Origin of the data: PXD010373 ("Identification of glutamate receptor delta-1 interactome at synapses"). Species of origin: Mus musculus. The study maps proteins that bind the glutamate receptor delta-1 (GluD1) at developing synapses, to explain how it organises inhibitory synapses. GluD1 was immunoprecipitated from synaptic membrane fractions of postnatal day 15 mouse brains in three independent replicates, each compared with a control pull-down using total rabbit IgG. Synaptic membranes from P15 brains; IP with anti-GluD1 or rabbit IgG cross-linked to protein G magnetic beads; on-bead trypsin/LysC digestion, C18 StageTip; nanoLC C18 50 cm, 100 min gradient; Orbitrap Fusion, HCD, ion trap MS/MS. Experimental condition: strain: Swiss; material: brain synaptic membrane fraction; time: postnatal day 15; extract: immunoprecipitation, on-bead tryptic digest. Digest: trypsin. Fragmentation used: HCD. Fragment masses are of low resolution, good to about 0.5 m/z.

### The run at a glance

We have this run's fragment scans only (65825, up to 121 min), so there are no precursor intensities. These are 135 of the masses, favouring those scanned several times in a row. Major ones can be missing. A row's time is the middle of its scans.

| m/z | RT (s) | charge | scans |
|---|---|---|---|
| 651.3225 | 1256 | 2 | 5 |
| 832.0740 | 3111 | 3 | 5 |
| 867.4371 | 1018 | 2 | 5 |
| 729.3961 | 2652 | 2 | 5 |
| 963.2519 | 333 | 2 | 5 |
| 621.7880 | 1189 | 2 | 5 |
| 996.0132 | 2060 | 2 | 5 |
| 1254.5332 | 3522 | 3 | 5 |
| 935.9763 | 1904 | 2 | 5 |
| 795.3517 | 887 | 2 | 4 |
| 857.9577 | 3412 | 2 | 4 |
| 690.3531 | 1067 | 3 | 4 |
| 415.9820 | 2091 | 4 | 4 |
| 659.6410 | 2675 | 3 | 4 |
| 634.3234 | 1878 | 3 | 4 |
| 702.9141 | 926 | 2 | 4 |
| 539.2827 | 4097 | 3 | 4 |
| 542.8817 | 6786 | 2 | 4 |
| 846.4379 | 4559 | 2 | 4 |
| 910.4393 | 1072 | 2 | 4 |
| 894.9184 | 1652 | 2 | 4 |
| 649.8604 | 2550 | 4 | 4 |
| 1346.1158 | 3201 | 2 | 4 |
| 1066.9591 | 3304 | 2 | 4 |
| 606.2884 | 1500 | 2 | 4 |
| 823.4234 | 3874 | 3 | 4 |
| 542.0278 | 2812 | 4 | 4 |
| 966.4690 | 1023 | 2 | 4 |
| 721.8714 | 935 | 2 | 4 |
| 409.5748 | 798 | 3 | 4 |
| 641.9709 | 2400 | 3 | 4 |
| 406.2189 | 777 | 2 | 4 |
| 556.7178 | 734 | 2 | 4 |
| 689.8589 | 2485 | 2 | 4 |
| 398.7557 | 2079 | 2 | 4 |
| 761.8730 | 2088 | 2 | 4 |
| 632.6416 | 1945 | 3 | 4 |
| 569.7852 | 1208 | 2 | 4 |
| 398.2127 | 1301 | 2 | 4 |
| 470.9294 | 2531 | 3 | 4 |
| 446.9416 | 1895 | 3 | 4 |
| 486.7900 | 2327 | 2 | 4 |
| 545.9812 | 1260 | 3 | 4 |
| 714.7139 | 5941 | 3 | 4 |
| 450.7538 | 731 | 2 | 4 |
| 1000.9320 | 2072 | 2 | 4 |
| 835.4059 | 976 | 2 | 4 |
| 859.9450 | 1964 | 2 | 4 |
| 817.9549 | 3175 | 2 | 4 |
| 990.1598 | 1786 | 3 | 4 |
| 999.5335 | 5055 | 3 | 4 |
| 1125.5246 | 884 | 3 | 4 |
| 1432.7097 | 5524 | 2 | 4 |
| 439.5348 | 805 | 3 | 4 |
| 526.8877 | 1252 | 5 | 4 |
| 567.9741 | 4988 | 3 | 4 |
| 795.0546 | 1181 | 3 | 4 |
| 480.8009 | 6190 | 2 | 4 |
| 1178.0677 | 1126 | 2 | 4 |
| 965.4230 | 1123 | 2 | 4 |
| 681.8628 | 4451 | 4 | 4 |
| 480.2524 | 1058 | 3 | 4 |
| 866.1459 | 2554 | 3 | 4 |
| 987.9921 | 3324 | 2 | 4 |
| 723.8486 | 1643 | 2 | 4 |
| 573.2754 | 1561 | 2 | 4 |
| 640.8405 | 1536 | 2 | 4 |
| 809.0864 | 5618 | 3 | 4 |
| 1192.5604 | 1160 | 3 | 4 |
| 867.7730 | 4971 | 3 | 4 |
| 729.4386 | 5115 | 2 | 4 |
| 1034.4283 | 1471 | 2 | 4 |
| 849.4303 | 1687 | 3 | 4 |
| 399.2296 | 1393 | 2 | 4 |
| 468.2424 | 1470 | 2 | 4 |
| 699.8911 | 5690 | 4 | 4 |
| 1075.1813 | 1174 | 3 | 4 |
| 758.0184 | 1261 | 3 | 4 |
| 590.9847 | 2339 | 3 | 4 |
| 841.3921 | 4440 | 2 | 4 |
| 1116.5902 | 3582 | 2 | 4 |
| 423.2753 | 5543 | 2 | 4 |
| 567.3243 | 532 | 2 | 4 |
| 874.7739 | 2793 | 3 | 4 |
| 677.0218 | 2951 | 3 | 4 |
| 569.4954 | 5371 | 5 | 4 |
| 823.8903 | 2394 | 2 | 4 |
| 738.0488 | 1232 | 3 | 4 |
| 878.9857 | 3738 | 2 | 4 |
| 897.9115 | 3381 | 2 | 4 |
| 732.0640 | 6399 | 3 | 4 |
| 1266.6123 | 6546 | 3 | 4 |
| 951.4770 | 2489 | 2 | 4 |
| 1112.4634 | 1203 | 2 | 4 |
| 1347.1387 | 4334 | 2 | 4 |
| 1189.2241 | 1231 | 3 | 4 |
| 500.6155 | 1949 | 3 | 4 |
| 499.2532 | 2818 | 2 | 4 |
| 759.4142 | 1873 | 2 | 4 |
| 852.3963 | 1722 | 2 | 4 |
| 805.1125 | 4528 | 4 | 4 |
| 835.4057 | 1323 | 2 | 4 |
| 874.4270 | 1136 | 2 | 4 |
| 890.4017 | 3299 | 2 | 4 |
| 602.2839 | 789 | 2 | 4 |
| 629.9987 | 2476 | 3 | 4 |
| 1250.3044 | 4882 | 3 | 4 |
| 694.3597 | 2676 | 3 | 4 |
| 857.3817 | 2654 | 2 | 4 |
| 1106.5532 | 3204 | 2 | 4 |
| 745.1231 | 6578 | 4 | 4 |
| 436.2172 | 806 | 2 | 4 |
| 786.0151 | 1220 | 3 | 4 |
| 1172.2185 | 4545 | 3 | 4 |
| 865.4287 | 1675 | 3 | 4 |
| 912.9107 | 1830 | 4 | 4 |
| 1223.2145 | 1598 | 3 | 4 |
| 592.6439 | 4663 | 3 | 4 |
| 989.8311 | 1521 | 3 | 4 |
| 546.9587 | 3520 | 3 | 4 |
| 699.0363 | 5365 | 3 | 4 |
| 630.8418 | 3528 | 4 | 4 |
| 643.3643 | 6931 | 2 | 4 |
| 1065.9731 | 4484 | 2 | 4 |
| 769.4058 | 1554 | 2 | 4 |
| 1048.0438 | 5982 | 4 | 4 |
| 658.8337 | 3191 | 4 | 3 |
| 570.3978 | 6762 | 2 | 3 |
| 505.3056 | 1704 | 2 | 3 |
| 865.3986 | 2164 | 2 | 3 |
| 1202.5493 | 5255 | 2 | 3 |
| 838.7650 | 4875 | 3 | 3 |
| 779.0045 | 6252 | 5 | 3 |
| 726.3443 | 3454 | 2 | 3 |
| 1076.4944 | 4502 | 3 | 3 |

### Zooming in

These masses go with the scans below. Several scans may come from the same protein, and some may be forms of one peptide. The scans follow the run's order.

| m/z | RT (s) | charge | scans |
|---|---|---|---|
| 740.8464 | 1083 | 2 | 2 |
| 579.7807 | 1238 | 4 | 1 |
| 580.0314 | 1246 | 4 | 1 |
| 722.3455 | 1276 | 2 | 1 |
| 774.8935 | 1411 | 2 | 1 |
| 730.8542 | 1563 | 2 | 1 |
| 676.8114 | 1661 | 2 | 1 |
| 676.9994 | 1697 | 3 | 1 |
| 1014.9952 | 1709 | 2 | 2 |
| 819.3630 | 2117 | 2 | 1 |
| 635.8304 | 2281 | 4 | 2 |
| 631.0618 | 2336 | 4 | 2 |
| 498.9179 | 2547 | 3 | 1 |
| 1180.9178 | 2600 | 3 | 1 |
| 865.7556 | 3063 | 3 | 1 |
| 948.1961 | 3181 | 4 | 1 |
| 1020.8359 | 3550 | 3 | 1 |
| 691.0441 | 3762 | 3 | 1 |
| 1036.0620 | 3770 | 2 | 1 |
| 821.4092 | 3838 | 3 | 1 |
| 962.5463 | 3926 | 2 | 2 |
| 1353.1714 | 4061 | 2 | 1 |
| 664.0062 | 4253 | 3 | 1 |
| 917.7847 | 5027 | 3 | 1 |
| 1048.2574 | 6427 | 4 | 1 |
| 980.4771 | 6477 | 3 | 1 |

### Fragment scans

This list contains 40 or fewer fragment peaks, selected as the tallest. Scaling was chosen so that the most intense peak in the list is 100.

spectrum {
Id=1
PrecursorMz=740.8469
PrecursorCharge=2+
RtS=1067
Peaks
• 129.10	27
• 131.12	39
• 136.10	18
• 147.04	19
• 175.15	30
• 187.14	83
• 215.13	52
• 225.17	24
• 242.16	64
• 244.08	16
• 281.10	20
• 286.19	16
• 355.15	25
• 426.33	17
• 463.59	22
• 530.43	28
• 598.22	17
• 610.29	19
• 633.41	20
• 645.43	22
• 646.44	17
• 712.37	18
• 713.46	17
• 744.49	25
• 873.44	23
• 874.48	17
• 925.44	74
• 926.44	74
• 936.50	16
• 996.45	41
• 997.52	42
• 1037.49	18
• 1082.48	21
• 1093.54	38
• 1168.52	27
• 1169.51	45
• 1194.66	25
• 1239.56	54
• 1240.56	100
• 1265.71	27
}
Interpreted peaks: Imm-Y (136.10), y1 (175.15), b2-NH3 (225.17), b2 (242.16), y2-H2O (244.08), y6 (610.29), a8 (712.37), y9 (925.44), y10 (996.45), y12 (1168.52), y13 (1239.56)
Possible peptides:
  LQAGDAPSMGAGYSR - 0.90
Protein: Neuron navigator 3 (Nav3, Q80TN7)

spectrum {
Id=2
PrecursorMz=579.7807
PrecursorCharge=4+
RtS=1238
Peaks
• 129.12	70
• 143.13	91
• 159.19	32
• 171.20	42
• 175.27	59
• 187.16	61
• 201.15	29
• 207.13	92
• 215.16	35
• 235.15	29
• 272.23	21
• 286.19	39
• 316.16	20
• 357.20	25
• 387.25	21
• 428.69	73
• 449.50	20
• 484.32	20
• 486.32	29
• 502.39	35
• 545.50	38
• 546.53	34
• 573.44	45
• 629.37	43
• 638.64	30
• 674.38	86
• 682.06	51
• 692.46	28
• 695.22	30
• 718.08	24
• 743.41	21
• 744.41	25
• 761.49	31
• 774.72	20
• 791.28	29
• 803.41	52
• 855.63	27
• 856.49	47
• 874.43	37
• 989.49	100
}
Interpreted peaks: y1 (175.27), a2 (207.13), b2 (235.15), y5(2+) (357.20), y10(2+) (638.64), y11(2+) (682.06), y13(2+) (791.28), y14(2+) (855.63), y7 (989.49)
Possible peptides:
  SFDEKEFASGQTFEERPRR - 0.98
Protein: Leucine zipper putative tumor suppressor 1 (Lzts1, P60853)

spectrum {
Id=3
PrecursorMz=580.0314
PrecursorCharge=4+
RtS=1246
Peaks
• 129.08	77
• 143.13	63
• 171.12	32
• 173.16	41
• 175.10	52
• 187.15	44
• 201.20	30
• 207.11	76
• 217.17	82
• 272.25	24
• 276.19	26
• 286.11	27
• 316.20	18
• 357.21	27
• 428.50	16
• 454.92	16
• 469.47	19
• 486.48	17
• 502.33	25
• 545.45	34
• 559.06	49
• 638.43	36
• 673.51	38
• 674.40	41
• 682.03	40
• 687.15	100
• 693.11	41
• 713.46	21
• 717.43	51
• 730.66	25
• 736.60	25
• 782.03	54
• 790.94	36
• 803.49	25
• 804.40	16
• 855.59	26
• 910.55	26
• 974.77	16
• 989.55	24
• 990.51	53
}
Interpreted peaks: y1 (175.10), a2 (207.11), b2-H2O (217.17), y5(2+) (357.21), y3 (428.50), y11(3+) (454.92), y10(2+) (638.43), y11(2+) (682.03), y5 (713.46), y12(2+) (717.43), y13(2+) (790.94), y14(2+) (855.59), y15-H2O(2+) (910.55), y7 (989.55)
Possible peptides:
  SFDEKEFASGQTFEERPRR via the M+1 peak - 0.99
Protein: Leucine zipper putative tumor suppressor 1 (Lzts1, P60853)

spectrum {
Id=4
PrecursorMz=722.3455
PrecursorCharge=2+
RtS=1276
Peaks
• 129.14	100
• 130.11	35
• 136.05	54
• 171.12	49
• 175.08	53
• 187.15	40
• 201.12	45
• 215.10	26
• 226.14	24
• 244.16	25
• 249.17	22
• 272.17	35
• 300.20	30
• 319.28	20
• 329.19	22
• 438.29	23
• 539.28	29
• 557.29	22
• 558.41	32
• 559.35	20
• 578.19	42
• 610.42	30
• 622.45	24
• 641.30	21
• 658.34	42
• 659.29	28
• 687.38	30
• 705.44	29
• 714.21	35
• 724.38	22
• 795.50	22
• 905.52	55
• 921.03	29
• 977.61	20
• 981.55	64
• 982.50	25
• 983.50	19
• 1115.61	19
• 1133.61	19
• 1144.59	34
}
Interpreted peaks: Imm-Y (136.05), b2 (171.12), y1 (175.08), y2-H2O (244.16), a3 (272.17), b3 (300.20), y3 (319.28), y5 (539.28), p-NH3(2+) (714.21), b9 (905.52), y10 (981.55), y10 13C (982.50), y11 (1144.59)
Possible peptides:
  VAEYGGNTLGYGSR - 0.75
Protein: HECT domain E3 ubiquitin protein ligase 4 (Hectd4, E9Q2E4), if the peptide is right

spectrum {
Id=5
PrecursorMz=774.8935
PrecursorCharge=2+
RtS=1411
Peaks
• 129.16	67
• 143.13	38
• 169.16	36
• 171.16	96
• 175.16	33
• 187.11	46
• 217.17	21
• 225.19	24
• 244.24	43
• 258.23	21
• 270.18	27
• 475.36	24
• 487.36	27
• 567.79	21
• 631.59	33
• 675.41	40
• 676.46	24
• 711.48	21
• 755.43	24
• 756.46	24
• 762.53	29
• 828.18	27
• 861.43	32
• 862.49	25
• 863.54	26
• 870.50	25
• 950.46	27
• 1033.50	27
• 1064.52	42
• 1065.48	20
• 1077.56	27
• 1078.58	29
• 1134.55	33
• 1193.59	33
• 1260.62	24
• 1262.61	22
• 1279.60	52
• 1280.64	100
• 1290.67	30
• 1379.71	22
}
Interpreted peaks: y1-H2O (129.16), a2 (143.13), b2 (171.16), y2 (244.24), b3 (270.18), y5 (475.36), y7 (675.41), y9 (861.43), y11 (1077.56), y13-NH3 (1262.61), y13 (1279.60)
Possible peptides:
  VAVSDSESVSLSGSPK - 0.90
Protein: Neuron navigator 3 (Nav3, Q80TN7)

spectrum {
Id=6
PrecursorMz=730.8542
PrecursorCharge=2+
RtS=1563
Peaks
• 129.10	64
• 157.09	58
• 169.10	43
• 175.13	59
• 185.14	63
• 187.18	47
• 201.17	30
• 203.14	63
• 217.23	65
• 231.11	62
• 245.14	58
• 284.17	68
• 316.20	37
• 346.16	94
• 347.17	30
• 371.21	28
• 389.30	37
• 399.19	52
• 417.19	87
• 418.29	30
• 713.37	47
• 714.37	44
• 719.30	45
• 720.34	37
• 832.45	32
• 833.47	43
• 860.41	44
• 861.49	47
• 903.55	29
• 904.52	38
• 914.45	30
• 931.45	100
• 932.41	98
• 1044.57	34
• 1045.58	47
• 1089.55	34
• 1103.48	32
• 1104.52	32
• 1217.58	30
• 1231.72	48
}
Interpreted peaks: y1-H2O (129.10), a2 (203.14), b2 (231.11), y2 (284.17), b3 (346.16), y6-H2O(2+) (371.21), y3 (399.19), b4 (417.19), b4 13C (418.29), y7 (860.41), y8-NH3 (914.45), y8 (931.45), y9 (1044.57)
Possible peptides:
  TEDAIATFNVDHK - 0.99
Protein: Neuron navigator 3 (Nav3, Q80TN7)

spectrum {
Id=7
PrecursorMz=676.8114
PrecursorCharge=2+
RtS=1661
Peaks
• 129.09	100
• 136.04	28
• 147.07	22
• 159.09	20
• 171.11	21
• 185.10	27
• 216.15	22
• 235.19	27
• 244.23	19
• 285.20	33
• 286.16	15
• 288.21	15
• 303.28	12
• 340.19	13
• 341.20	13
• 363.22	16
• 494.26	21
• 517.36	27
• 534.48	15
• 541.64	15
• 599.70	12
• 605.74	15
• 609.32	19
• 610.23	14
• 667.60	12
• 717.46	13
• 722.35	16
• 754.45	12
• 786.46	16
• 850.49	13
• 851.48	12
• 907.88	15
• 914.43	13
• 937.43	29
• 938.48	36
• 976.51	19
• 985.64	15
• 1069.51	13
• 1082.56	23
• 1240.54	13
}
Interpreted peaks: y1-H2O (129.09), y1 (147.07), b2 (171.11), b3 (285.20), y3 (363.22), y4 (494.26), y5 (609.32), y6 (722.35), y7 (850.49), y8 (937.43)
Possible peptides:
  LGNMSQIDMSEK - 0.99
Protein: Neuron navigator 3 (Nav3, Q80TN7)

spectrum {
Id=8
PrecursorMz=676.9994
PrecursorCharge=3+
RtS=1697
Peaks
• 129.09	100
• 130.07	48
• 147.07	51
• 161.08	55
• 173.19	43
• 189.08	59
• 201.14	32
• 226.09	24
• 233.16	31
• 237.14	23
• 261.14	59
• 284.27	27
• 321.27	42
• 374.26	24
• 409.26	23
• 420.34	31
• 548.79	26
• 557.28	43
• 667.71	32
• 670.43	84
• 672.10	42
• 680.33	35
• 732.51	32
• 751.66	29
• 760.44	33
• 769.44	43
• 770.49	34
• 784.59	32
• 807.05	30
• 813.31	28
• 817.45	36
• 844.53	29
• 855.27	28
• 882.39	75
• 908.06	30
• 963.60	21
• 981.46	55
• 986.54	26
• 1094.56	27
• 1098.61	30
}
Interpreted peaks: y1-H2O (129.09), y1 (147.07), a2 (161.08), b2 (189.08), y3 (321.27), y4 (420.34), y5 (557.28), y6 (670.43), b13(2+) (680.33), y7 (769.44), y15(2+) (807.05), b16(2+) or y16-H2O(2+) (855.27), y10 (1098.61)
Possible peptides:
  TSLDGSQNQDDVVLHVSSK - 0.99
Protein: Neuron navigator 3 (Nav3, Q80TN7)

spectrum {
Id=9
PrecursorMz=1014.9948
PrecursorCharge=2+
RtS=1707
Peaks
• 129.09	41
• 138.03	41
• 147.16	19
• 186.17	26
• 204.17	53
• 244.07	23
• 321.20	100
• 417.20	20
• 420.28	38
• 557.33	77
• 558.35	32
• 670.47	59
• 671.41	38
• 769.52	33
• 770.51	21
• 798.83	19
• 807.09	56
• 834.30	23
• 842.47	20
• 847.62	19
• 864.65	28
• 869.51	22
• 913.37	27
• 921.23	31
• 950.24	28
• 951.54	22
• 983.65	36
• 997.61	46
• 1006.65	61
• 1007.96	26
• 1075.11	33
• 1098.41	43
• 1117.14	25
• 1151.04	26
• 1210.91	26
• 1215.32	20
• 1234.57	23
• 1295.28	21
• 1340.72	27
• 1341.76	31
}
Same neutral mass as scan 8, at another charge and at about the same time. Shared peaks include scan 8's y1, y3, y4, y5, y6, y7, y10 and y15(2+).
Interpreted peaks: y1-H2O (129.09), y1 (147.16), y3 (321.20), b4 (417.20), y4 (420.28), y5 (557.33), y5 13C (558.35), y6 (670.47), y7 (769.52), y7 13C (770.51), y15(2+) (807.09), y16(2+) (864.65), b9-H2O (913.37), y17(2+) (921.23), y9 (983.65), y10 (1098.41), y12 (1340.72)
Possible peptides:
  TSLDGSQNQDDVVLHVSSK - 0.99
Protein: Neuron navigator 3 (Nav3, Q80TN7)

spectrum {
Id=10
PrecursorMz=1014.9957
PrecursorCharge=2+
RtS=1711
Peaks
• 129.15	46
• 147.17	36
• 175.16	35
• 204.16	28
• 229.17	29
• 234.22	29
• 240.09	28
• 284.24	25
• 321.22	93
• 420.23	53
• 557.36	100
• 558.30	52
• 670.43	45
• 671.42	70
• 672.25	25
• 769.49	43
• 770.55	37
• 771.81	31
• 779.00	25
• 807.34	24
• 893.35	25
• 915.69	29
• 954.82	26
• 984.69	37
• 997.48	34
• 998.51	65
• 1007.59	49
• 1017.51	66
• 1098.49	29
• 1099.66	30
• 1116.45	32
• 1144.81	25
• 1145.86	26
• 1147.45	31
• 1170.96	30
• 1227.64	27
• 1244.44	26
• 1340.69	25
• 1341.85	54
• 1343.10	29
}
Same neutral mass as scan 8, at another charge and at about the same time. Recurring here: scan 8's y1, y3, y4, y5, y6, y7, y10 and y15(2+).
Interpreted peaks: y1-H2O (129.15), y1 (147.17), y2 (234.22), b3-H2O (284.24), y3 (321.22), y4 (420.23), y5 (557.36), y6 (670.43), y7 (769.49), y15(2+) (807.34), y10 (1098.49), y12 (1340.69)
Possible peptides:
  TSLDGSQNQDDVVLHVSSK - 0.99
Protein: Neuron navigator 3 (Nav3, Q80TN7)

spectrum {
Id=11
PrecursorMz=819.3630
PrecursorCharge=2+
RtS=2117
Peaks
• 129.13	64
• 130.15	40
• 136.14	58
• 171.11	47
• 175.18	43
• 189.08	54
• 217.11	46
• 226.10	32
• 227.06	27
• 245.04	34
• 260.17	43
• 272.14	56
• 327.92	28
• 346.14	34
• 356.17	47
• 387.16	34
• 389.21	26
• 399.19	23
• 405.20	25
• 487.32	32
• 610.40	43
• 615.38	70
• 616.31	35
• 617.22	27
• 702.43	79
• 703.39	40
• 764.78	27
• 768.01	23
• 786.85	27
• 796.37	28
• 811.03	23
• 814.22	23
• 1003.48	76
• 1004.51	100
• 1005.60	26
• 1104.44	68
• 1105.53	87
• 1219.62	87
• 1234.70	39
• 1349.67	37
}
Interpreted peaks: y1-H2O (129.13), b2-H2O (171.11), b2 (189.08), y2 (260.17), b3-H2O (272.14), b4-H2O (387.16), y3 (389.21), b4 (405.20), y5 (615.38), y5 13C (616.31), y6 (702.43), y6 13C (703.39), y8 (1003.48), y9 (1104.44)
Possible peptides:
  STTDETWDSPEELK - 0.99
Protein: Neuron navigator 3 (Nav3, Q80TN7)

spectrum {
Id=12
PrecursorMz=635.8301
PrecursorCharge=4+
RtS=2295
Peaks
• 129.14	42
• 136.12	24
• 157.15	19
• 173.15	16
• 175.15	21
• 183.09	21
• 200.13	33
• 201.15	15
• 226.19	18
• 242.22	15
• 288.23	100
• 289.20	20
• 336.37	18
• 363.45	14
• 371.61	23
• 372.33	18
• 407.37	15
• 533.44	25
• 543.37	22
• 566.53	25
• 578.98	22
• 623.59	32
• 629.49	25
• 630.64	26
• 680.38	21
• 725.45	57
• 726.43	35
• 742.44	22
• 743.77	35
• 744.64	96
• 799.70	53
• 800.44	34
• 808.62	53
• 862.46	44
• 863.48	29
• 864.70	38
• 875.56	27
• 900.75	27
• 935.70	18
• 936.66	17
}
Interpreted peaks: y1-H2O (157.15), y1 (175.15), b2-NH3 (183.09), b2 (200.13), y2 (288.23), b7(2+) (336.37), y6(2+) (363.45), b9(2+) (407.37), b6 (543.37), y10(2+) (566.53), y11(2+) (623.59), y6 (725.45), y6 13C (726.43), b8 (742.44), y7 (862.46), y7 13C (863.48), y16(2+) (864.70), y18(2+) (935.70)
Possible peptides:
  AQNSAAQAAIQGALNGPDHPPKDLR - 0.99
Protein: Neuron navigator 3 (Nav3, Q80TN7)

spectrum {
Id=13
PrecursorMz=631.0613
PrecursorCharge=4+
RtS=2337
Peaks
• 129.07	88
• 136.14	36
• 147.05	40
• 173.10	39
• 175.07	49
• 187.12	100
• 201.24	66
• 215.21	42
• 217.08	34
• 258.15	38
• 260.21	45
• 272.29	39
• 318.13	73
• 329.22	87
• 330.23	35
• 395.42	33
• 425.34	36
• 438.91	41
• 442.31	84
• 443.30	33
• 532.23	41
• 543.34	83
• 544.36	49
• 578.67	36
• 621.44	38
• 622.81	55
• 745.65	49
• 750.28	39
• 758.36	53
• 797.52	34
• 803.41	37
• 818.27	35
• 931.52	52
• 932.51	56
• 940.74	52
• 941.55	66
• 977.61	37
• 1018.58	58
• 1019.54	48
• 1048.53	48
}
Interpreted peaks: y1 (175.07), a2 (260.21), y2 (272.29), y3 (329.22), b6(2+) (395.42), b7(2+) (438.91), y4 (442.31), y4 13C (443.30), y5 (543.34), y11(2+) or y16(3+) (578.67), y20(3+) (745.65), y14(2+) (750.28), y9 (931.52), b16(2+) (940.74), y10 (1018.58)
Possible peptides:
  TWHHLNSFLETHSSSDVTIGPR - 0.99
Protein: Neuron navigator 3 (Nav3, Q80TN7)

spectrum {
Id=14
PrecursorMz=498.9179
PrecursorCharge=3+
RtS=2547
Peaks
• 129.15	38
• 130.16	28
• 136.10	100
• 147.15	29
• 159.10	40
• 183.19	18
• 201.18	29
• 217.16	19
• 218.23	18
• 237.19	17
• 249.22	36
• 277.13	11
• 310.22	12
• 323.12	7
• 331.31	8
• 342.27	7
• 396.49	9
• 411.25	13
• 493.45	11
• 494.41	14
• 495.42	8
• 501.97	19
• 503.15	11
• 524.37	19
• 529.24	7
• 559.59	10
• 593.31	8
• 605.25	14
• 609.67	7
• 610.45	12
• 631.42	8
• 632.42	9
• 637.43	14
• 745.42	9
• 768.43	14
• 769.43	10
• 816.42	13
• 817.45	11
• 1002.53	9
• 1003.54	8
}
Interpreted peaks: y1-H2O (129.15), Imm-Y (136.10), y1 (147.15), Imm-W (159.10), y2-NH3 (201.18), a2 (249.22), b2 (277.13), y3 (331.31), y4 (494.41), y8(2+) (501.97), y9(2+) (559.59), y10(2+) (609.67), y5 (631.42), y6 (745.42), y7 (816.42), y8 (1002.53)
Possible peptides:
  IYTDWANHYLAK - 0.99
Protein: Neuron navigator 3 (Nav3, Q80TN7)

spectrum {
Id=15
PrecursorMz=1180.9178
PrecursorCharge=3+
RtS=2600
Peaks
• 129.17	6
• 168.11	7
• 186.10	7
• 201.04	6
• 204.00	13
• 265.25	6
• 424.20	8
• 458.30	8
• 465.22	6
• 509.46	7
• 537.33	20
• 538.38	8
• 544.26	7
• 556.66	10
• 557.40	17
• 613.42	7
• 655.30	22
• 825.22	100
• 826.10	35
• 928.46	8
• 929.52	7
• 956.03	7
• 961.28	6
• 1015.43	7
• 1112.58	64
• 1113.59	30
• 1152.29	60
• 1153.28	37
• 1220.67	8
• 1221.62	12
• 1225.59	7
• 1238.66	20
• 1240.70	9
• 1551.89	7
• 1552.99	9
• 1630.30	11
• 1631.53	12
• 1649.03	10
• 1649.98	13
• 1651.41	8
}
Interpreted peaks: b3-H2O (265.25), y3 (458.30), b6-NH3 (537.33), b6-NH3 13C (538.38), y10(2+) (556.66), y11(2+) (613.42), y5-H2O (655.30), y16(2+) (825.22), y8 (928.46), y19(2+) (961.28), y9 (1015.43), y10 (1112.58), y10 13C (1113.59), y23(2+) (1152.29), b13-H2O (1220.67), b13-NH3 (1221.62), y11 (1225.59), b13 (1238.66), y15 (1551.89), y33(2+) (1630.30), y16 (1649.03), y16 13C (1649.98)
Possible peptides:
  GPQPSSGINGNTQPPSTSGQPPASAIPSPSASKPWR - 0.90
Protein: Neuron navigator 3 (Nav3, Q80TN7)

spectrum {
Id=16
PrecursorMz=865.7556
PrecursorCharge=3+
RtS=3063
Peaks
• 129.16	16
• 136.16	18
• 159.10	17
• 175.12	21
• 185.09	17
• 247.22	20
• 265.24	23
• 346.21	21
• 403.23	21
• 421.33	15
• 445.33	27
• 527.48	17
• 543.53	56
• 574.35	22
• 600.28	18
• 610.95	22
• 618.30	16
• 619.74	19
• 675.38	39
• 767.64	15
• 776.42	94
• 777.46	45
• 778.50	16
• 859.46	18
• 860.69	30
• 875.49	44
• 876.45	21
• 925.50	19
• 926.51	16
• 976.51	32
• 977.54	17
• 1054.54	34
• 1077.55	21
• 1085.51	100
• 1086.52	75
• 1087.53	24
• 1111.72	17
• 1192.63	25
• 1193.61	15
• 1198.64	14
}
Interpreted peaks: b2 (159.10), y1 (175.12), y3 (346.21), y4 (445.33), y5 (574.35), b12-H2O(2+) (619.74), y6 (675.38), y7 (776.42), y7 13C (777.46), b16(2+) (860.69), y8 (875.49), y8 13C (876.45), b9 (925.50), y9 (976.51), y9 13C (977.54), b10 (1054.54), y10 (1077.55), y11 (1192.63), y11 13C (1193.61)
Possible peptides:
  GTQISHSTLETTFDTTVTTEVNGR - 0.99
Protein: Neuron navigator 3 (Nav3, Q80TN7)

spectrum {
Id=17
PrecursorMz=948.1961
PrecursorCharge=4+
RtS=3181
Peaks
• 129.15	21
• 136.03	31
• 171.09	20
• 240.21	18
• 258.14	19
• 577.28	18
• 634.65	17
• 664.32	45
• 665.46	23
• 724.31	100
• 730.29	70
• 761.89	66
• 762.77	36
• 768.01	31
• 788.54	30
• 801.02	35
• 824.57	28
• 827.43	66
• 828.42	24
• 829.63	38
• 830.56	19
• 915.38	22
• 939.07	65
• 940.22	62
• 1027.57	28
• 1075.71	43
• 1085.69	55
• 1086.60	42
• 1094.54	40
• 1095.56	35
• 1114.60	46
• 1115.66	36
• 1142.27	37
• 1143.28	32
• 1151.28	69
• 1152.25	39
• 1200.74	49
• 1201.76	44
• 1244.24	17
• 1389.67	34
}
Interpreted peaks: y1-H2O (129.15), Imm-Y (136.03), b2 (171.09), b3-H2O (240.21), b3 (258.14), y5 (577.28), b18(3+) (634.65), y6 (664.32), y6 13C (665.46), y21(3+) (724.31), b21(3+) (730.29), b22(3+) (768.01), b23(3+) (801.02), y7 (827.43), y7 13C (828.42), y9 (1027.57), y21(2+) (1085.69), b21(2+) (1094.54), y10 (1114.60), y10 13C (1115.66), b22-H2O(2+) (1142.27), b22(2+) (1151.28), b23(2+) (1200.74), b24(2+) (1244.24), y13 (1389.67)
Possible peptides:
  AVSHSGSFRDSMEEVHGSSLSLVSSTSSLYSTAEEK via the M+1 peak - 0.90
Protein: Neuron navigator 3 (Nav3, Q80TN7)

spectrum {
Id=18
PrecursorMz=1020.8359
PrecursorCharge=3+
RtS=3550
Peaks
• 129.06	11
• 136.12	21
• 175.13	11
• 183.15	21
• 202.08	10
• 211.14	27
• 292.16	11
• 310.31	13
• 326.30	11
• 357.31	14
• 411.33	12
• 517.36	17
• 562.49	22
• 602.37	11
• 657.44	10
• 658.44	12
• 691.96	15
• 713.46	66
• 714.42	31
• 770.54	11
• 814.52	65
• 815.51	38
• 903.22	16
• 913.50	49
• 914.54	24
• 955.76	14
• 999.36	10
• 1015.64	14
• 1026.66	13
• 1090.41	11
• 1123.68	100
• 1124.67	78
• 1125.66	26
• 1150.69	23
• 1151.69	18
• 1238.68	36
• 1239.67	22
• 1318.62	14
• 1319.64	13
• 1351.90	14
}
Interpreted peaks: Imm-Y (136.12), y1 (175.13), b2 (202.08), y7(2+) (357.31), y5 (517.36), y11(2+) (562.49), b6-H2O (602.37), y7 (713.46), y7 13C (714.42), y8 (814.52), y8 13C (815.51), b17-H2O(2+) (903.22), y9 (913.50), y9 13C (914.54), y10 (1026.66), y11 (1123.68), y11 13C (1124.67), y12 (1238.68), y12 13C (1239.67), y13 (1351.90)
Possible peptides:
  NSMSSLPTHSTTSSYQLDPLVTPVGPTSR - 0.90
Protein: Leucine zipper putative tumor suppressor 1 (Lzts1, P60853)

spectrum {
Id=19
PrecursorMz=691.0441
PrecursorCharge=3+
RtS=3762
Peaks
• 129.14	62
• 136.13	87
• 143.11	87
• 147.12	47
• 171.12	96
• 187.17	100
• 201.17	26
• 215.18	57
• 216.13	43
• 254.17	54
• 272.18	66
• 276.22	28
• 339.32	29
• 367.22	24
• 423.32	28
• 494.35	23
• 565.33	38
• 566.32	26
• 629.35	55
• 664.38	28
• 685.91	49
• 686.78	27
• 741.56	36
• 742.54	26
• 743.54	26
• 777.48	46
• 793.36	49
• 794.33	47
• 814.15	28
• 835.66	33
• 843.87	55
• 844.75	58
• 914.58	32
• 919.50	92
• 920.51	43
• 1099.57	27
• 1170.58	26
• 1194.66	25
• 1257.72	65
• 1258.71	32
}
Interpreted peaks: y1-H2O (129.14), a2 (143.11), y1 (147.12), b2 (171.12), b3-H2O (254.17), b3 (272.18), y2 (276.22), b4-H2O (367.22), y3 (423.32), y4 (494.35), y5 (565.33), y12(2+) (629.35), y6 (664.38), y13(2+) (685.91), y7 (777.48), y15(2+) (793.36), y16(2+) (843.87), y8 (914.58), y10 (1099.57), y11 (1170.58), y12 (1257.72), y12 13C (1258.71)
Possible peptides:
  VATLTSQLSANAHLVAAFEK - 0.99
Protein: Neuron navigator 3 (Nav3, Q80TN7)

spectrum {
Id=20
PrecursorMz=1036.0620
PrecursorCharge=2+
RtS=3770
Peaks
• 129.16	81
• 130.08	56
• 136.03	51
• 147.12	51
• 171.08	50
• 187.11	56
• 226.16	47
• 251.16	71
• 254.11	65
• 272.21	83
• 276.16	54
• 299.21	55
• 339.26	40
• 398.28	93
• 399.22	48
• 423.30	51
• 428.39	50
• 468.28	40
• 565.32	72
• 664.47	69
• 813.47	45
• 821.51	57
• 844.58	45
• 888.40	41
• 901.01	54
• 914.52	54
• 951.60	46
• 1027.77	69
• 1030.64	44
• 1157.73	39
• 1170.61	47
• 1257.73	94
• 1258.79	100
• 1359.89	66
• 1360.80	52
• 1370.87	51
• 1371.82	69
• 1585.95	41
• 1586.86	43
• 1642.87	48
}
The same neutral mass as scan 19, at another charge and at about the same time. Recurring here: that scan's y1, y2, y3, y5, y6, y8, y11 and y12.
Interpreted peaks: y1-H2O (129.16), y1 (147.12), b2 (171.08), b3-H2O (254.11), b3 (272.21), y2 (276.16), y3 (423.30), b5-H2O (468.28), y5 (565.32), y6 (664.47), y8 (914.52), b12 (1157.73), y11 (1170.61), y12 (1257.73), y13 (1370.87), y15 (1585.95), y15 13C (1586.86)
Possible peptides:
  VATLTSQLSANAHLVAAFEK - 0.99
Protein: Neuron navigator 3 (Nav3, Q80TN7)

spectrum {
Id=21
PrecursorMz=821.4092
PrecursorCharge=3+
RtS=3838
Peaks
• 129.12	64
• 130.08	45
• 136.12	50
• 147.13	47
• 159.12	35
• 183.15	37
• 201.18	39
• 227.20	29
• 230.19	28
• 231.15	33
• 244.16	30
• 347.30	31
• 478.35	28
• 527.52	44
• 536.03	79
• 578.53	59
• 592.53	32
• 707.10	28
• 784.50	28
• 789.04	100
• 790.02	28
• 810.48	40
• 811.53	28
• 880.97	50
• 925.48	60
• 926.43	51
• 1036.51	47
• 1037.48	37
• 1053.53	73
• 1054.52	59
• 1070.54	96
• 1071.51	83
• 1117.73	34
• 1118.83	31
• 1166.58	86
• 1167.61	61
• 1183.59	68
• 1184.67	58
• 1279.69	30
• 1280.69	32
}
Interpreted peaks: y1-H2O (129.12), y1 (147.13), b3-H2O (244.16), y3 (347.30), y4 (478.35), b11(2+) (536.03), b12(2+) (592.53), b8 (784.50), y7 (810.48), y8 (925.48), y9 (1053.53), y9 13C (1054.52), b11 (1070.54), y10 (1166.58), y10 13C (1167.61), b12 (1183.59), b12 13C (1184.67), y11 (1279.69)
Possible peptides:
  FGGSAHNITQGIILQDSNMMSLK - 0.99
Protein: Leucine zipper putative tumor suppressor 1 (Lzts1, P60853)

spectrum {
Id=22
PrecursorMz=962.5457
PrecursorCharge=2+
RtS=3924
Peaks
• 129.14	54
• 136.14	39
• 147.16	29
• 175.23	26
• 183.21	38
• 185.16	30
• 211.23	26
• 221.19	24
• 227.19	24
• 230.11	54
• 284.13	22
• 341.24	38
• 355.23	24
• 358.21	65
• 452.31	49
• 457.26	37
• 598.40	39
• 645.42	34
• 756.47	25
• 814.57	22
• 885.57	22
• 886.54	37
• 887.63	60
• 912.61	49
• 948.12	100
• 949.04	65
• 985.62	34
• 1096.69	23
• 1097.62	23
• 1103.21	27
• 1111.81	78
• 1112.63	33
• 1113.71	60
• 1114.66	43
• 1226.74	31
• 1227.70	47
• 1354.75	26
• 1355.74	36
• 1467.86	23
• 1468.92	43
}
Interpreted peaks: y1-H2O (129.14), y1 (147.16), b2 (230.11), b3-NH3 (341.24), b3 (358.21), b4 (457.26), y5 (645.42), y6-NH3 (756.47), y7 (886.54), y8 (985.62), y9-NH3 (1096.69), y9 (1113.71), y9 13C (1114.66), y10 (1226.74), y11 (1354.75), y12 (1467.86)
Possible peptides:
  TQQVLQLQVLQLQQEK - 0.99
Protein: Leucine zipper putative tumor suppressor 1 (Lzts1, P60853)

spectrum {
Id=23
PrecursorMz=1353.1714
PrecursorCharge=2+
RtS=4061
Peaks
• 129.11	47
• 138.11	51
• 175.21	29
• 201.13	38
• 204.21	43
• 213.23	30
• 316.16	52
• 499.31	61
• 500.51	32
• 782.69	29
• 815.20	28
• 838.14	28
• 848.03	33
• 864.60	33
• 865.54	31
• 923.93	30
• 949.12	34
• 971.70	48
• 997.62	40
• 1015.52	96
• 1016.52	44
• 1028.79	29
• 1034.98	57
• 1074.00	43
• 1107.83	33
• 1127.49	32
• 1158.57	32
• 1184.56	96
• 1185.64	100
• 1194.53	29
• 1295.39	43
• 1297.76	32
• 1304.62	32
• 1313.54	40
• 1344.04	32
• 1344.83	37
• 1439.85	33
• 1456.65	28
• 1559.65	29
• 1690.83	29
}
Interpreted peaks: y1 (175.21), b3 (316.16), y5 (499.31), b9-H2O (997.62), b9 (1015.52), b9 13C (1016.52), y20(2+) (1074.00), y12 (1184.56), y24(2+) (1295.39), y13 (1297.76), p-H2O(2+) (1344.04)
Possible peptides:
  DEALETEKVQYTLPDGSTLDVGPAR via the M+1 peak - 0.90
Protein: Beta-centractin (Actr1b, Q8R5C5)

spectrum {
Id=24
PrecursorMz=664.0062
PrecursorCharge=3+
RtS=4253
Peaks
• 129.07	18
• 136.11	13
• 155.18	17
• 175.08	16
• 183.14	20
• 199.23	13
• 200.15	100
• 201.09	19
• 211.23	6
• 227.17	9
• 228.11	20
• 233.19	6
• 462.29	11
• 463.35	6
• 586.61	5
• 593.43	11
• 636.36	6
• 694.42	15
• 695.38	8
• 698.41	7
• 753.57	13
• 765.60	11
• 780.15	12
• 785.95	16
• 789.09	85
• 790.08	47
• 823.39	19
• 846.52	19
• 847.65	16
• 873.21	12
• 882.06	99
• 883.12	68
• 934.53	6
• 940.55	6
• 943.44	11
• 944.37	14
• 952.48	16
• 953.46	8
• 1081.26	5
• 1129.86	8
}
Interpreted peaks: y1 (175.08), a2 (200.15), b2-NH3 (211.23), b2 (228.11), y4 (462.29), y5 (593.43), y6 (694.42), y6 13C (695.38), y13-H2O(2+) (780.15), y13(2+) (789.09), y7 (823.39), y14(2+) (846.52), y15(2+) (882.06), y8-H2O (934.53), y8 (952.48), y8 13C (953.46)
Possible peptides:
  NIADLRQNLEETMSSLR - 0.99
Protein: Neuron navigator 3 (Nav3, Q80TN7)

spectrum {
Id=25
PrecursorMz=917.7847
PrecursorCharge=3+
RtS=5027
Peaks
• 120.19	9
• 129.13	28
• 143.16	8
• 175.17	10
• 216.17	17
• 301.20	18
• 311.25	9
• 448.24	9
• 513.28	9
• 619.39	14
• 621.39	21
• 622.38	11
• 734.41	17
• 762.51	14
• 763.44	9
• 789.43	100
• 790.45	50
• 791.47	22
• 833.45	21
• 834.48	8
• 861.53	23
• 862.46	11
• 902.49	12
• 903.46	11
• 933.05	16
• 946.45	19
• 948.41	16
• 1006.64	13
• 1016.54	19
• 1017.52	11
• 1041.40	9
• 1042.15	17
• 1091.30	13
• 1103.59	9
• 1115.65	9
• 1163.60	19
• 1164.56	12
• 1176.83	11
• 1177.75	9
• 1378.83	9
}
Interpreted peaks: Imm-F (120.19), y1 (175.17), b2 (301.20), y5(2+) (311.25), b3 (448.24), y5 (621.39), y5 13C (622.38), a6 (734.41), b6 (762.51), y7 (789.43), y7 13C (790.45), a7 (833.45), b7 (861.53), b7 13C (862.46), y8 (902.49), y17(2+) (946.45), b8 (948.41), y9 (1016.54), y9 13C (1017.52), y10 (1163.60), y10 13C (1164.56), y12 (1378.83)
Possible peptides:
  YHFSNLVSPTNLSQFNLPAPSMMR - 0.99
Protein: Neuron navigator 3 (Nav3, Q80TN7)

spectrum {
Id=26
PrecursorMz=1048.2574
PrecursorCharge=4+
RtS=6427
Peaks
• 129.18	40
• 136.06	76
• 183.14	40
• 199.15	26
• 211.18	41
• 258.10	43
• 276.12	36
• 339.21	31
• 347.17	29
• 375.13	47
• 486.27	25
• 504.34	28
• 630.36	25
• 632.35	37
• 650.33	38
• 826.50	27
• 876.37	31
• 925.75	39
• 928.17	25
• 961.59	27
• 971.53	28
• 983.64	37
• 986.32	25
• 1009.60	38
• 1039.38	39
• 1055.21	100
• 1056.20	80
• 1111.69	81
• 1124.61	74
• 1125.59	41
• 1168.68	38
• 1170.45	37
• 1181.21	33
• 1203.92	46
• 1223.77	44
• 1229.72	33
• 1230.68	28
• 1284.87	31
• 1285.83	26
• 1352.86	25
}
Interpreted peaks: y1-H2O (129.18), Imm-Y (136.06), b3-H2O (258.10), b3 (276.12), a4 (347.17), b4 (375.13), b5-H2O (504.34), b6-H2O (632.35), b6 (650.33), y15(2+) (925.75), b16(2+) (928.17), y8 (961.59), b9-NH3 (971.53), y25-H2O(3+) (986.32), y18(2+) (1055.21), y19(2+) (1111.69), y9 (1124.61), y9 13C (1125.59), b21(2+) (1170.45), y21(2+) (1203.92), y10 (1223.77)
Possible peptides:
  GSMVFQPLQINNYQYAILGSDYSFTQVYNWDAEKAK via the M+1 peak - 0.80
Protein: Leucine-rich glioma-inactivated protein 1 (Lgi1, Q9JIA1), if the peptide is right

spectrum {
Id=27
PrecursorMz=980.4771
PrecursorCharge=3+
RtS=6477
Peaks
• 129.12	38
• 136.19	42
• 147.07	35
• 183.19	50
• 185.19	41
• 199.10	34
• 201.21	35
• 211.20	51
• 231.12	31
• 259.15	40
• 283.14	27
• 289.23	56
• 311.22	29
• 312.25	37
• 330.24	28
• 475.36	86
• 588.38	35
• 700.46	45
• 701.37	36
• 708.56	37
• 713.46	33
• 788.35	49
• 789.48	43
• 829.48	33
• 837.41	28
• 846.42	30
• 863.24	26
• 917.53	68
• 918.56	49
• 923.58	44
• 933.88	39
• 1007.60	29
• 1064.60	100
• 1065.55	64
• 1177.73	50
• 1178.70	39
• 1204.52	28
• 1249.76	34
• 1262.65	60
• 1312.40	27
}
Interpreted peaks: a2 or y1-H2O (129.12), y1 (147.07), y3 (289.23), y4 (475.36), y5 (588.38), b8 (700.46), b15-H2O(2+) (708.56), y7 (788.35), b9 (829.48), b17-H2O(2+) (837.41), b17(2+) (846.42), y8 (917.53), y8 13C (918.56), y16(2+) (933.88), y9 (1064.60), y9 13C (1065.55), y10 (1177.73), y10 13C (1178.70)
Possible peptides:
  VGAGSQTVETGSETEEEAIFESLIWAAK - 0.90
Protein: G-protein coupled receptor-associated sorting protein 1 (Gprasp1, Q5U4C1)

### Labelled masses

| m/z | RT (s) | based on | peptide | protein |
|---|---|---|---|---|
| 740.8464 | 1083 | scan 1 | LQAGDAPSMGAGYSR | Nav3 |
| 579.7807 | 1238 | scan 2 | SFDEKEFASGQTFEERPRR | Lzts1 |
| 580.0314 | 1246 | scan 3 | SFDEKEFASGQTFEERPRR via the M+1 peak | Lzts1 |
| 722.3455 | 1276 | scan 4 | VAEYGGNTLGYGSR (uncertain) | Hectd4, if the peptide is right |
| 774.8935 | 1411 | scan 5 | VAVSDSESVSLSGSPK | Nav3 |
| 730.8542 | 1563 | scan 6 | TEDAIATFNVDHK | Nav3 |
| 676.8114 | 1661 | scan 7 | LGNMSQIDMSEK | Nav3 |
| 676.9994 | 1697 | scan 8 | TSLDGSQNQDDVVLHVSSK | Nav3 |
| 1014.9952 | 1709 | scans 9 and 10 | TSLDGSQNQDDVVLHVSSK | Nav3 |
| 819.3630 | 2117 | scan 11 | STTDETWDSPEELK | Nav3 |
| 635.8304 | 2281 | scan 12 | AQNSAAQAAIQGALNGPDHPPKDLR | Nav3 |
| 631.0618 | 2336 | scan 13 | TWHHLNSFLETHSSSDVTIGPR | Nav3 |
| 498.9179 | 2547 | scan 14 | IYTDWANHYLAK | Nav3 |
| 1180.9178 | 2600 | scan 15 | GPQPSSGINGNTQPPSTSGQPPASAIPSPSASKPWR | Nav3 |
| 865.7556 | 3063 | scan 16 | GTQISHSTLETTFDTTVTTEVNGR | Nav3 |
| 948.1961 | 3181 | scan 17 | AVSHSGSFRDSMEEVHGSSLSLVSSTSSLYSTAEEK via the M+1 peak | Nav3 |
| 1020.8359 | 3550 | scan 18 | NSMSSLPTHSTTSSYQLDPLVTPVGPTSR | Lzts1 |
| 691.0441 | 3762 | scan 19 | VATLTSQLSANAHLVAAFEK | Nav3 |
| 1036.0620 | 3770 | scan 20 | VATLTSQLSANAHLVAAFEK | Nav3 |
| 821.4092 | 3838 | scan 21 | FGGSAHNITQGIILQDSNMMSLK | Lzts1 |
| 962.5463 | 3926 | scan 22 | TQQVLQLQVLQLQQEK | Lzts1 |
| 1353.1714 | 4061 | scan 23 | DEALETEKVQYTLPDGSTLDVGPAR via the M+1 peak | Actr1b |
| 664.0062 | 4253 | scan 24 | NIADLRQNLEETMSSLR | Nav3 |
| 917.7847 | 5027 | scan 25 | YHFSNLVSPTNLSQFNLPAPSMMR | Nav3 |
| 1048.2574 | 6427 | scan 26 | GSMVFQPLQINNYQYAILGSDYSFTQVYNWDAEKAK via the M+1 peak (uncertain) | Lgi1, if the peptide is right |
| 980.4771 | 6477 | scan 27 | VGAGSQTVETGSETEEEAIFESLIWAAK | Gprasp1 |

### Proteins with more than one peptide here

- Scans 1, 5, 6, 7, 8, 9, 10, 11, 12, 13, 14, 15, 16, 17, 19, 20, 24 and 25: 15 peptides of Neuron navigator 3 (Nav3, Q80TN7). These scans cover residues 82-93, 298-333, 689-729, 752-766, 794-805, 933-946, 1115-1133, 1207-1222, 1478-1501, 1533-1568, 1588-1607, 1642-1666, 2056-2068 and 2194-2215 of its 2359 residues.
- Scans 2, 3, 18, 21 and 22: 4 peptides of Leucine zipper putative tumor suppressor 1 (Lzts1, P60853). These scans cover residues 177-228, 283-301 and 325-340 of its 599 residues.